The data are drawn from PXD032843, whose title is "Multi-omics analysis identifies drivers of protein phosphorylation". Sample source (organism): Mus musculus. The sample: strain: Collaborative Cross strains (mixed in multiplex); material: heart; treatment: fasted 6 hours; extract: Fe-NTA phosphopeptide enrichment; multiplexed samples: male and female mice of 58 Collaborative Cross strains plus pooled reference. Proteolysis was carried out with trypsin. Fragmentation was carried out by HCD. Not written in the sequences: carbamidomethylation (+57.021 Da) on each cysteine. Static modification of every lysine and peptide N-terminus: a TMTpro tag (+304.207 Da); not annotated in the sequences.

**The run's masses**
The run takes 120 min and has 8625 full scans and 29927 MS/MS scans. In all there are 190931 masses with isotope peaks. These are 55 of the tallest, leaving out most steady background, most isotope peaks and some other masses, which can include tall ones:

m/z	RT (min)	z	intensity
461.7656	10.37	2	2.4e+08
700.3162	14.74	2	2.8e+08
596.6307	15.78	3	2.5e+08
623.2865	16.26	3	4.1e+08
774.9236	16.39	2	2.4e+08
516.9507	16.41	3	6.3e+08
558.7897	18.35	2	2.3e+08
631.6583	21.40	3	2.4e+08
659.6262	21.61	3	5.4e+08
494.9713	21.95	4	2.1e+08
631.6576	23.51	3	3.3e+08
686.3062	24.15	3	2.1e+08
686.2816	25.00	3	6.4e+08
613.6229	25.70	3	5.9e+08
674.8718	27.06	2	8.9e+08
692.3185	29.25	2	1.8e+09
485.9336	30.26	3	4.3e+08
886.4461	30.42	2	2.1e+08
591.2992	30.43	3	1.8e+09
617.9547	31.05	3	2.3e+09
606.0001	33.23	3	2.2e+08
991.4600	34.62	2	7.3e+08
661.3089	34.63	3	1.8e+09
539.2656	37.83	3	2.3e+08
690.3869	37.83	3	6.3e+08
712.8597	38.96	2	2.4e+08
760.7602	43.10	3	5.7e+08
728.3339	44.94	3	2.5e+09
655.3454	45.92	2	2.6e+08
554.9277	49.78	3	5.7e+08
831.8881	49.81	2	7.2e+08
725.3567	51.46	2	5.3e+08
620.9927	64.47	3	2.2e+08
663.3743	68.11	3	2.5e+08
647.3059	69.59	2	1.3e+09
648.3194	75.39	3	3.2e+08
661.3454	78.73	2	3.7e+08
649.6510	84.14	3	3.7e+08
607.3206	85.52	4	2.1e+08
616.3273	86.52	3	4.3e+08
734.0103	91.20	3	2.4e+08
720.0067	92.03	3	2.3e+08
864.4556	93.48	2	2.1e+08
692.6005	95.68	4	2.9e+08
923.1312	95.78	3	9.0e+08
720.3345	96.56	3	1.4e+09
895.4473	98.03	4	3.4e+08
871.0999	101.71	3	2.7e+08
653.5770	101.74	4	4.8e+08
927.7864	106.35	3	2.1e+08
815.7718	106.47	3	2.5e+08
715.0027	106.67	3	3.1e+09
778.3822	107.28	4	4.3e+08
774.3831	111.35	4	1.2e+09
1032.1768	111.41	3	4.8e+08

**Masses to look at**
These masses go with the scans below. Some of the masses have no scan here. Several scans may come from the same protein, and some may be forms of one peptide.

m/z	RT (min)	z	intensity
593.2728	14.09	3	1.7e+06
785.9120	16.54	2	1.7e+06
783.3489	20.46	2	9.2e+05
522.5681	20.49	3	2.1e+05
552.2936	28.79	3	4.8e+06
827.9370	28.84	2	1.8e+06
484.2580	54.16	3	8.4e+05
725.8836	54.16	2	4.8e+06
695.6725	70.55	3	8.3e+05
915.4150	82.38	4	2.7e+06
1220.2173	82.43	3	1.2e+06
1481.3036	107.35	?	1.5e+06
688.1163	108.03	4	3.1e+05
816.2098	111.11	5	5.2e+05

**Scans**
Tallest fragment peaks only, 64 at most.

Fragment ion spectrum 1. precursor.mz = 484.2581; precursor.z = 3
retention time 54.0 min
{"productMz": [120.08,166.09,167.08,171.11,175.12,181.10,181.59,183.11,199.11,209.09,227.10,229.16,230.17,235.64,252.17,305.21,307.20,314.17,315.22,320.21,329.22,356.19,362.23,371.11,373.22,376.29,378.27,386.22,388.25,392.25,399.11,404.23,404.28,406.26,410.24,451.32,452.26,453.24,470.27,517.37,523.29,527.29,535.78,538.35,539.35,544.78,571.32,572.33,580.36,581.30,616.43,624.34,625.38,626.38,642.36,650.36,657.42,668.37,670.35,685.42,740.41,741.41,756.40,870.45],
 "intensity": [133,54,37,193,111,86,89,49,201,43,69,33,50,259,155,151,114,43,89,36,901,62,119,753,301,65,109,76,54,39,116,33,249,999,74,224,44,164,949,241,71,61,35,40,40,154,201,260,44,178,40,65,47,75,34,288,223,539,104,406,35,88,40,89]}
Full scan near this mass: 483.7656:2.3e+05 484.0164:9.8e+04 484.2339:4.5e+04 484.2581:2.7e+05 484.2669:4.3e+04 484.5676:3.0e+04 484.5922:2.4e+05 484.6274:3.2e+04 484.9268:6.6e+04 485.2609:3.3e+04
Candidate peptides:
1. TPS(+79.97)LPTPPTR (confidence 0.99)
Source protein: Microtubule-associated protein tau (Mapt, P10637)
Ion assignments: b1 406.26 | y4 470.27 | y6 668.37 | b4-H3PO4 685.42 | y3 373.22 | y6-H2O 650.36 | b3-H3PO4 572.33 | y4 2+ 235.64 | int(PT) 199.11 | y5 571.32 | int(PT-CO) 171.11 | y4-NH3 453.24 | intact tag 305.21 | y1 175.12 | a1 378.27 | int(PT-H2O) 181.10 | y3-NH3 356.19 | y4-H2O 452.26

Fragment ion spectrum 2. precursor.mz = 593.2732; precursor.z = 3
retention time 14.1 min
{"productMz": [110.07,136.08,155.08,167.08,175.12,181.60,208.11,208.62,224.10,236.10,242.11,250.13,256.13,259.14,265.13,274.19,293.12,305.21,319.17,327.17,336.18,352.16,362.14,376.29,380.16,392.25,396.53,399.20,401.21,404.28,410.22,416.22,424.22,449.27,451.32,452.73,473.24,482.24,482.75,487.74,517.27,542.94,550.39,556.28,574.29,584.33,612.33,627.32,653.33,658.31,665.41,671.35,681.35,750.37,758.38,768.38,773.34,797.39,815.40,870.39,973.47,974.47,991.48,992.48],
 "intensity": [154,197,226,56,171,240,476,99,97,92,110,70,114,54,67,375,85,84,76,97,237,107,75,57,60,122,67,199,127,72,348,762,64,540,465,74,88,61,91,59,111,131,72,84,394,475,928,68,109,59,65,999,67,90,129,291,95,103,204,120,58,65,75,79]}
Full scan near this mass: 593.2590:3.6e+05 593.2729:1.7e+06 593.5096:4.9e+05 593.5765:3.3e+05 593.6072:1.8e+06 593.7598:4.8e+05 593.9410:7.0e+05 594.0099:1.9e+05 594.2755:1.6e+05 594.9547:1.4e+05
Candidate peptides:
1. SGYSS(+79.97)PGSPGTPGSR (confidence 0.70)
2. SGYS(+79.97)SPGSPGTPGSR (confidence 0.30)
Source protein: Microtubule-associated protein tau (Mapt, P10637)
Ion assignments, assuming the first: y7 671.35 | b3 612.33 | y4 416.22 | b2 449.27 | a3 584.33 | y6 574.29 | b5-H3PO4 768.38 | y7 2+ 336.18 | int(PG) 155.08 | y9 815.40 | y4-NH3 399.20 | Y immonium 136.08 | y1 175.12 | y8 758.38 | b1 392.25 | int(PGT) 256.13 | y5 517.27 | int(PGS) 242.11 | y7-H2O 653.33 | y9-H2O 797.39 | y4 2+ 208.62 | int(PGS-H2O) 224.10 | y7-H2O 2+ 327.17 | intact tag 305.21 | y6-H2O 556.28 | y3 319.17 | y5-H2O 2+ 250.13 | b4-H2O 681.35 | y5 2+ 259.14

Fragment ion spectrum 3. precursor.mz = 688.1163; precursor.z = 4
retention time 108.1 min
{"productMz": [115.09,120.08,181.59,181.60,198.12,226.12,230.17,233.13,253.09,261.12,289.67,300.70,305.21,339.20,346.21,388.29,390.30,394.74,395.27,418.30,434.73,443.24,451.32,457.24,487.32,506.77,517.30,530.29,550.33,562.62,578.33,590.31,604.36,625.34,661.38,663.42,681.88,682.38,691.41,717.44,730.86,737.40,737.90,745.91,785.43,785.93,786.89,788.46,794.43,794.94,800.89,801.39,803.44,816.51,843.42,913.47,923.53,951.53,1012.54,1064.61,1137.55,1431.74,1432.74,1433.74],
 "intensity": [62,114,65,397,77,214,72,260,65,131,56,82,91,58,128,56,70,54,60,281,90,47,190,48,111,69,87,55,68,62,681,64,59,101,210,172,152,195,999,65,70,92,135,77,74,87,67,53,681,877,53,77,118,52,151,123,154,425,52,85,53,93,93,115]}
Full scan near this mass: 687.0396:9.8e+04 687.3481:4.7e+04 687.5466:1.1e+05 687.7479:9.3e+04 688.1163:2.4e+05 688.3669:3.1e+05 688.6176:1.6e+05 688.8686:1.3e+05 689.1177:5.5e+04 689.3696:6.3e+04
Candidate peptides:
1. LCLPYIPQLTDEDRLS(+79.97)K (confidence 0.99)
Source protein: Protein EFR3 homolog B (Efr3b, Q6ZQ18)
Ion assignments: b3 691.41 | y11-H3PO4 2+ isotope 794.94 | b2 578.33 | y11-H3PO4 2+ 794.43 | b5 951.53 | b1 418.30 | int(PY-CO) 233.13 | int(PQ) 226.12 | y9-H3PO4 2+ isotope 682.38 | y1 451.32 | a3 663.42 | a5 923.53 | y9-H3PO4 2+ 681.88 | y11 2+ 843.42 | int(PY) 261.12 | y8-H3PO4 2+ 625.34 | intact tag 305.21 | y6-H3PO4 2+ 517.30 | b6 1064.61 | int(PQ-CO) 198.12 | y10-H3PO4 2+ 745.91 | y9 2+ 730.86 | a1 390.30 | a2 550.33 | y11 3+ 562.62 | y4-H3PO4 2+ 395.27 | int(IPQ) 339.20 | b4 788.46

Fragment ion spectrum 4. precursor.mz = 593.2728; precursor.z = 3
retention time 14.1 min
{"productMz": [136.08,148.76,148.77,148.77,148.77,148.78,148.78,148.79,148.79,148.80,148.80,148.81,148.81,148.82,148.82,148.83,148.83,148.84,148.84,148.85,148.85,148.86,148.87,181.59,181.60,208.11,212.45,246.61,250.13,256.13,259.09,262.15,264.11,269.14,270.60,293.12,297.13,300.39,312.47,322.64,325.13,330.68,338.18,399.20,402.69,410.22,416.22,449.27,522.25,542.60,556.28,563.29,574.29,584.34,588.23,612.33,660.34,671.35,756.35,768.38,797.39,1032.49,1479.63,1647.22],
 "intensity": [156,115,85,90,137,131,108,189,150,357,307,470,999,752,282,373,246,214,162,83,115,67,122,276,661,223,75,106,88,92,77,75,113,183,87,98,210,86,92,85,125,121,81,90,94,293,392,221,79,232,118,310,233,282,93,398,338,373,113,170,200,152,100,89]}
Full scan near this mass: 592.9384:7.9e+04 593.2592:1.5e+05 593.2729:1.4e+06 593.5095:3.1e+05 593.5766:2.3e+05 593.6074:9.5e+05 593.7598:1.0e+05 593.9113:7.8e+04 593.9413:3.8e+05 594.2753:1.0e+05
Candidate peptides:
1. SGYSS(+79.97)PGSPGTPGSR (confidence 0.65)
2. SGYSSPGS(+79.97)PGTPGSR (confidence 0.20)
3. SGYS(+79.97)SPGSPGTPGSR (confidence 0.15)
Source protein: Microtubule-associated protein tau (Mapt, P10637)
Ion assignments, assuming the first: b3 612.33 | y4 416.22 | y7 671.35 | a3 584.34 | y6 574.29 | b2 449.27 | y9-H2O 797.39 | b5-H3PO4 768.38 | Y immonium 136.08 | y6-H2O 556.28 | int(PGT) 256.13 | y4-NH3 399.20 | y5-H2O 2+ 250.13 | y2 262.15

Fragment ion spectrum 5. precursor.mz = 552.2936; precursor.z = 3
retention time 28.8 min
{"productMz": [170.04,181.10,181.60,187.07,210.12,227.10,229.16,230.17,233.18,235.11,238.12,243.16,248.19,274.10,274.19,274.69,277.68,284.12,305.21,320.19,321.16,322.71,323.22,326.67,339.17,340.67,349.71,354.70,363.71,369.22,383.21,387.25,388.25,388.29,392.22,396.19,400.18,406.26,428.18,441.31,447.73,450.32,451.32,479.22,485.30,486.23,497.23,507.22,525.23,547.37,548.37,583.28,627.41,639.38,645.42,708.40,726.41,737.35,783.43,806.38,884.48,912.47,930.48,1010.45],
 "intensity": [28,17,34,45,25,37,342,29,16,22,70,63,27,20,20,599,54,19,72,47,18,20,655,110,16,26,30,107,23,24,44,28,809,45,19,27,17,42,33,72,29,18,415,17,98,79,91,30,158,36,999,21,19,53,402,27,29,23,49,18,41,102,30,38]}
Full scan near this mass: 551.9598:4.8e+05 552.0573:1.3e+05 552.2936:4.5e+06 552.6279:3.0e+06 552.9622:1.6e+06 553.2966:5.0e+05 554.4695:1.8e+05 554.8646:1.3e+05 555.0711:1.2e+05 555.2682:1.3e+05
Candidate peptides:
1. T(+79.97)PPGSGEPPK (confidence 0.99)
Source protein: Microtubule-associated protein tau (Mapt, P10637)
Ion assignments: y2 548.37 | y3 2+ 323.22 | y2 2+ 274.69 | y1 451.32 | y3 645.42 | int(PPGSGE) 525.23 | b7-H3PO4 912.47 | b2-H3PO4 485.30 | b1 486.23 | intact tag 305.21 | b4-H3PO4 639.38 | b6-H3PO4 783.43 | int(GE) 187.07 | b7 1010.45 | int(EP) 227.10 | int(PGSGE) 428.18 | b5-H3PO4 726.41 | int(PPGSG) 396.19 | b4 737.35 | b2 583.28 | int(SGE) 274.10 | int(GEP) 284.12 | y3-H2O 627.41 | b5-H2O 806.38 | int(PPGS) 339.17

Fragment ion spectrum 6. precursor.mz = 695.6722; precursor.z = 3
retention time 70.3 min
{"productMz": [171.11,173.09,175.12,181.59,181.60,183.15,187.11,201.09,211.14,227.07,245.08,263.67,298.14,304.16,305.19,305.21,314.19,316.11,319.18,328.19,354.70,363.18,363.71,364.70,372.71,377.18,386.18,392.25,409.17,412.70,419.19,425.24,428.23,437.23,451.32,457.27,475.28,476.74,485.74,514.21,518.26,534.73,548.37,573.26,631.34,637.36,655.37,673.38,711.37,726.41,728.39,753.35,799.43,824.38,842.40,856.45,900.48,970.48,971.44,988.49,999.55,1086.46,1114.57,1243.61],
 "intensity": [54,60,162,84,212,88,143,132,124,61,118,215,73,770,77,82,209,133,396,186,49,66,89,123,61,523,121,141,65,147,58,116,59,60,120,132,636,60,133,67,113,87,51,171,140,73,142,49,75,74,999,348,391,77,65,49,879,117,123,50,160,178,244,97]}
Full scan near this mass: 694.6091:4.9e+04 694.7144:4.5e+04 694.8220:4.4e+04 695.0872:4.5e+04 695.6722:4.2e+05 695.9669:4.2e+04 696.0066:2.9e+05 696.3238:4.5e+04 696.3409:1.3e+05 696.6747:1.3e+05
Candidate peptides:
1. ST(+79.97)PTAEDVTAPLVDER (confidence 0.98)
Source protein: Microtubule-associated protein tau (Mapt, P10637)
Ion assignments: y6 728.39 | y8 900.48 | y2 304.16 | b2-H3PO4 475.28 | y7 799.43 | b4-H2O 753.35 | y10 1114.57 | b7 1086.46 | b2 573.26 | y1 175.12 | y9 999.55 | b1 392.25 | y5 631.34 | int(AED) 316.11 | int(AE) 201.09 | int(PL) 211.14 | b6 971.44 | y6 2+ 364.70 | int(ED) 245.08 | int(PLVD) 425.24 | y4 518.26 | y11 1243.61 | int(PL-CO) 183.15 | intact tag 305.21 | b5-H2O 824.38 | y6-NH3 711.37 | int(PTAED) 514.21 | b5 842.40 | int(ED-H2O) 227.07 | int(TA) 173.09 | y3 419.19 | b7-H3PO4 988.49 | b4-H3PO4 673.38

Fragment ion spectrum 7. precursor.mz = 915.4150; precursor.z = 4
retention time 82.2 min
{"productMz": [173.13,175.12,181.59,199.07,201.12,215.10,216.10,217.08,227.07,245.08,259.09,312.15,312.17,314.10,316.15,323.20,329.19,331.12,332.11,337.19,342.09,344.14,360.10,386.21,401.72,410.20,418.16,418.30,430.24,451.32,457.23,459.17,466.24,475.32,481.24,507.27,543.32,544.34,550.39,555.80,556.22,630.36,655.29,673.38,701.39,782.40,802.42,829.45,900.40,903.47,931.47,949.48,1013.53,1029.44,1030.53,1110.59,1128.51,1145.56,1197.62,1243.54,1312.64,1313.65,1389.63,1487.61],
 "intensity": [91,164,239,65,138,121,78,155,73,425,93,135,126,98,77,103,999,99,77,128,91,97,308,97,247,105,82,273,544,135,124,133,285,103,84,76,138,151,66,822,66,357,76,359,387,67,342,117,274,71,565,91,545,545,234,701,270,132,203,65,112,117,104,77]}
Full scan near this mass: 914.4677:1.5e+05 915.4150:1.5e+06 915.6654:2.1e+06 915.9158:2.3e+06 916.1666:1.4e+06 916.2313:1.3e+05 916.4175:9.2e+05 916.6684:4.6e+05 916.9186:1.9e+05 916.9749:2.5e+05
Candidate peptides:
1. LGS(+79.97)EEEVDEDLTVDESSQDSPPSQASLTPGR (confidence 0.99)
Source protein: Microtubule-associated protein tau (Mapt, P10637)
Ion assignments: y3 329.19 | y11 2+ 555.80 | y11 1110.59 | b6-H3PO4 931.47 | y10 1013.53 | b6 1029.44 | y4 430.24 | int(DE) 245.08 | y7 701.39 | b4-H3PO4 673.38 | y6 630.36 | b5-H3PO4 802.42 | int(DED) 360.10 | b5 900.40 | b1 418.30 | b7 1128.51 | b7-H3PO4 1030.53 | y12 1197.62 | y1 175.12 | int(ES) 217.08 | b3-H3PO4 544.34 | int(TV) 201.12 | y5 543.32 | int(VDED) 459.17 | b8-H3PO4 1145.56 | y3-NH3 312.17 | int(VD) 215.10 | y8 829.45 | y13 isotope 1313.65 | y13 1312.64 | int(PPSQ) 410.20 | b10-H3PO4 1389.63 | b2 475.32 | int(SQD) 331.12 | int(DES-H2O) 314.10 | int(EVD) 344.14 | int(EE) 259.09 | int(DED-H2O) 342.09 | int(TV-CO) 173.13 | int(PPSQA) 481.24 | int(SSQD) 418.16 | int(SQ) 216.10 | int(TVD) 316.15 | int(DES) 332.11 | b10 1487.61 | y10 2+ 507.27 | int(DE-H2O) 227.07 | b8 1243.54 | int(ES-H2O) 199.07

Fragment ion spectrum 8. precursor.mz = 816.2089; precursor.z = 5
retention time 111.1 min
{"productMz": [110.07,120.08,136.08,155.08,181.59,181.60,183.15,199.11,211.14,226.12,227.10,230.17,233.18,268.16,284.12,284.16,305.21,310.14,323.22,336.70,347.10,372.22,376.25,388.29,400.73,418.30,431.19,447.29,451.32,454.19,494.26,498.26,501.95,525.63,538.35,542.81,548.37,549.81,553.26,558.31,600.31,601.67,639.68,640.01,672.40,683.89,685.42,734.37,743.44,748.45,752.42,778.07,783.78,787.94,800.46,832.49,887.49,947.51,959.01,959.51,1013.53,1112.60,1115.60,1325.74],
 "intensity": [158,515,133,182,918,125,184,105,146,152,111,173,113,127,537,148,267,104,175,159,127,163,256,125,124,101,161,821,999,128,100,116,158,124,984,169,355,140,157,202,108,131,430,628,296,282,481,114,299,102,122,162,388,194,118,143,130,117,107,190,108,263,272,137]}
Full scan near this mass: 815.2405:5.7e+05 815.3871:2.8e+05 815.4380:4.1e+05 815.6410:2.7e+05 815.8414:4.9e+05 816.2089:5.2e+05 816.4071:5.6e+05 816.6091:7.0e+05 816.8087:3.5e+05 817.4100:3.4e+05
Candidate peptides:
1. AAPQAGSGS(+79.97)VCGETASVPGLPTEGSVPLPADFFSK (confidence 0.60)
2. AAPQAGSGSVCGETAS(+79.97)VPGLPTEGSVPLPADFFSK (confidence 0.05)
3. AAPQAGSGSVCGETASVPGLPTEGS(+79.97)VPLPADFFSK (confidence 0.05)
4. AAPQAGS(+79.97)GSVCGETASVPGLPTEGSVPLPADFFSK (confidence 0.05)
Source protein: Microtubule-associated protein tau (Mapt, P10637), if the peptide is right
Ion assignments, assuming the first: y1 451.32 | y2 538.35 | b2 447.29 | int(PAD) 284.12 | F immonium 120.08 | y3 685.42 | b5 743.44 | b4 672.40 | y7 1115.60 | intact tag 305.21 | b10-H3PO4 1112.60 | b1 376.25 | y7 2+ 558.31 | int(PADF) 431.19 | int(SVP) 284.16 | y4 832.49 | y9 1325.74 | b7 887.49 | int(PGL) 268.16 | int(CGE) 347.10 | b6 800.46 | y5 947.51 | b9-H3PO4 1013.53 | int(PLPAD) 494.26

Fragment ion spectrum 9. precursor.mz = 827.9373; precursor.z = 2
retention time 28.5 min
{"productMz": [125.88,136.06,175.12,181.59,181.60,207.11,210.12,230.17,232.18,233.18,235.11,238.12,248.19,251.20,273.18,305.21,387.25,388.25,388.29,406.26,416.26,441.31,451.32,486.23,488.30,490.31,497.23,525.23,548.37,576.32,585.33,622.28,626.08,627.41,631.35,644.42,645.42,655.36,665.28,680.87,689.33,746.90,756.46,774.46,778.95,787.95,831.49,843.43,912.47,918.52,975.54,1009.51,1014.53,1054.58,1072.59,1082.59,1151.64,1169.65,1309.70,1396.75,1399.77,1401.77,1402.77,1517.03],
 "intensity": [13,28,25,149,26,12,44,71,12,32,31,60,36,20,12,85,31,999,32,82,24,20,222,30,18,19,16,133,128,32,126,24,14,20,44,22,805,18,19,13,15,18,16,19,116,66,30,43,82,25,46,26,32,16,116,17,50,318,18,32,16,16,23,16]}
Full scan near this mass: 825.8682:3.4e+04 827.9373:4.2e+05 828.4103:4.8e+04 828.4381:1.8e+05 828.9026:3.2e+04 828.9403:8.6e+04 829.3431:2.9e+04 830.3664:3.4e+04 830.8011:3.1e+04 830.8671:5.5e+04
Same neutral mass as scan 5, at another charge and at about the same time. Recurring here: scan 5's b1, y1, y2 and y3.
Candidate peptides:
1. T(+79.97)PPGSGEPPK (confidence 0.99)
Source protein: Microtubule-associated protein tau (Mapt, P10637)
Ion assignments: y3 645.42 | y9 1169.65 | y1 451.32 | int(PPGSGE) 525.23 | y2 548.37 | y9 2+ 585.33 | y8 1072.59 | precursor-H3PO4 2+ 778.95 | intact tag 305.21 | b7-H3PO4 912.47 | y9-H2O 1151.64 | y7 975.54 | y9-H2O 2+ 576.32 | y5 831.49 | b1 486.23 | y6 918.52 | y3-H2O 627.41 | y4 774.46 | y8-H2O 1054.58 | y4-H2O 756.46

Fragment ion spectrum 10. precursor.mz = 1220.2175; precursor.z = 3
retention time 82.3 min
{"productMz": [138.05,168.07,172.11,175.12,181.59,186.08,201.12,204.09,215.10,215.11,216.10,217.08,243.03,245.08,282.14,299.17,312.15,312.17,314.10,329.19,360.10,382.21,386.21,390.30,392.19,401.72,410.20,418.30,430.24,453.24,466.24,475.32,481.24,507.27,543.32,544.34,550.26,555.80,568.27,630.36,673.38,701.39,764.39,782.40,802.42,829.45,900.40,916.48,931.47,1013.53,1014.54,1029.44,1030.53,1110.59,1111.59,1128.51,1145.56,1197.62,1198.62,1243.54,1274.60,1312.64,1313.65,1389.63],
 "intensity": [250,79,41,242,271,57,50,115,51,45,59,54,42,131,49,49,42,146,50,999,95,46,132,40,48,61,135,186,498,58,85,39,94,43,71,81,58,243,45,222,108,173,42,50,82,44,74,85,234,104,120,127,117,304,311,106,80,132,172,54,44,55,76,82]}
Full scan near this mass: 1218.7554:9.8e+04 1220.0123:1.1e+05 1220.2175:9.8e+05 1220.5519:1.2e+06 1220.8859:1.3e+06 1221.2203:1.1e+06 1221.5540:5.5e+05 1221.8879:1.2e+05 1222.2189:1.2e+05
The same neutral mass as scan 7, at another charge and at about the same time. Recurring here: scan 7's y7, y8, y10, y10 2+, y11, y11 2+, y12 and y13.
Candidate peptides:
1. LGS(+79.97)EEEVDEDLTVDESSQDSPPSQASLTPGR (confidence 0.99)
Source protein: Microtubule-associated protein tau (Mapt, P10637)
Ion assignments: y3 329.19 | y4 430.24 | y11 isotope 1111.59 | y11 1110.59 | y11 2+ 555.80 | y1 175.12 | b6-H3PO4 931.47 | y6 630.36 | b1 418.30 | y7 701.39 | y12 isotope 1198.62 | y3-NH3 312.17 | int(PPSQ) 410.20 | y12 1197.62 | int(DE) 245.08 | b6 1029.44 | y10 isotope 1014.54 | b7-H3PO4 1030.53 | b4-H3PO4 673.38 | b7 1128.51 | y10 1013.53 | int(DED) 360.10 | int(PPSQA) 481.24 | y9 916.48 | b5-H3PO4 802.42 | b10-H3PO4 1389.63 | b3-H3PO4 544.34 | b8-H3PO4 1145.56 | y13 isotope 1313.65 | b5 900.40 | y5 543.32 | int(SQ) 216.10 | y13 1312.64 | int(ES) 217.08 | b8 1243.54 | int(VD) 215.10 | int(TV) 201.12 | int(SPP) 282.14 | y2-NH3 215.11 | int(PPSQAS) 568.27 | b9-H3PO4 1274.60 | y8 829.45 | y10 2+ 507.27 | a1 390.30 | b2 475.32

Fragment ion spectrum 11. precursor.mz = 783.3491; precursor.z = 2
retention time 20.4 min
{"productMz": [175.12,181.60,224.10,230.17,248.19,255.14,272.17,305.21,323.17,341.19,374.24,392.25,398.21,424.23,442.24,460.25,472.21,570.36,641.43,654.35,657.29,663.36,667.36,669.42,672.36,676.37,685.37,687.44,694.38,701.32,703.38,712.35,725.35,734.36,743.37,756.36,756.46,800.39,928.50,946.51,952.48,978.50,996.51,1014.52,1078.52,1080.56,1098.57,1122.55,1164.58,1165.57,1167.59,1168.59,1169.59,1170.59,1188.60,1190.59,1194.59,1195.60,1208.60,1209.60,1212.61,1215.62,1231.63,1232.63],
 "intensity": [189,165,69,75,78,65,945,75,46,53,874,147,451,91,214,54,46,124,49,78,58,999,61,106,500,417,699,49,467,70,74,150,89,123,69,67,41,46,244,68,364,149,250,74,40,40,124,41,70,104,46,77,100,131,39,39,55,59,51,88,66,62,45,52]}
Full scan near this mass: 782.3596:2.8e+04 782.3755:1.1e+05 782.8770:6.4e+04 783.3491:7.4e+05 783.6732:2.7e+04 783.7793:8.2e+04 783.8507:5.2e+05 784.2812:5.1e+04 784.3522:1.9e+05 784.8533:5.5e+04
Candidate peptides:
1. S(+79.97)PVVSGDTS(+79.97)PR (confidence 0.98)
Source protein: Microtubule-associated protein tau (Mapt, P10637)
Ion assignments: y2 272.17 | y10-H3PO4 996.51 | b7-H3PO4 928.50 | y4-H3PO4 442.24 | y1 175.12 | b3-H3PO4 570.36 | precursor-H3PO4 2+ 734.36 | b4-H3PO4 669.42 | intact tag 305.21 | y7-H3PO4 701.32 | y2-NH3 255.14 | y3-H3PO4 341.19 | b1 472.21 | y8-H3PO4 800.39 | b5-H3PO4 756.46

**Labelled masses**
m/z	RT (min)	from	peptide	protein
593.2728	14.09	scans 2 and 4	SGYSS(+79.97)PGSPGTPGSR (site uncertain)	Mapt
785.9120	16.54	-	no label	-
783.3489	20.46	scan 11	S(+79.97)PVVSGDTS(+79.97)PR	Mapt
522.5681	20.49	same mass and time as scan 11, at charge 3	S(+79.97)PVVSGDTS(+79.97)PR	Mapt
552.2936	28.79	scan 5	T(+79.97)PPGSGEPPK	Mapt
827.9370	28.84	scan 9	T(+79.97)PPGSGEPPK	Mapt
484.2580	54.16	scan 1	TPS(+79.97)LPTPPTR	Mapt
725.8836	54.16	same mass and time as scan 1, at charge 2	TPS(+79.97)LPTPPTR	Mapt
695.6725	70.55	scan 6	ST(+79.97)PTAEDVTAPLVDER	Mapt
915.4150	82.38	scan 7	LGS(+79.97)EEEVDEDLTVDESSQDSPPSQASLTPGR	Mapt
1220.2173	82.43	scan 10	LGS(+79.97)EEEVDEDLTVDESSQDSPPSQASLTPGR	Mapt
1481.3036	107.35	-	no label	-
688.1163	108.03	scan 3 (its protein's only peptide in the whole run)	LCLPYIPQLTDEDRLS(+79.97)K	Efr3b (rests on one peptide)
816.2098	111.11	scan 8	AAPQAGSGS(+79.97)VCGETASVPGLPTEGSVPLPADFFSK (uncertain)	Mapt, if the peptide is right

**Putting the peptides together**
- Scans 1, 2, 4, 5, 6, 7, 9, 10 and 11: 6 peptides of Microtubule-associated protein tau (Mapt, P10637). These scans cover residues 57-72, 186-216, 473-482, 487-501, 504-513 and 688-698 of its 733 residues. Scan 8 may belong here too.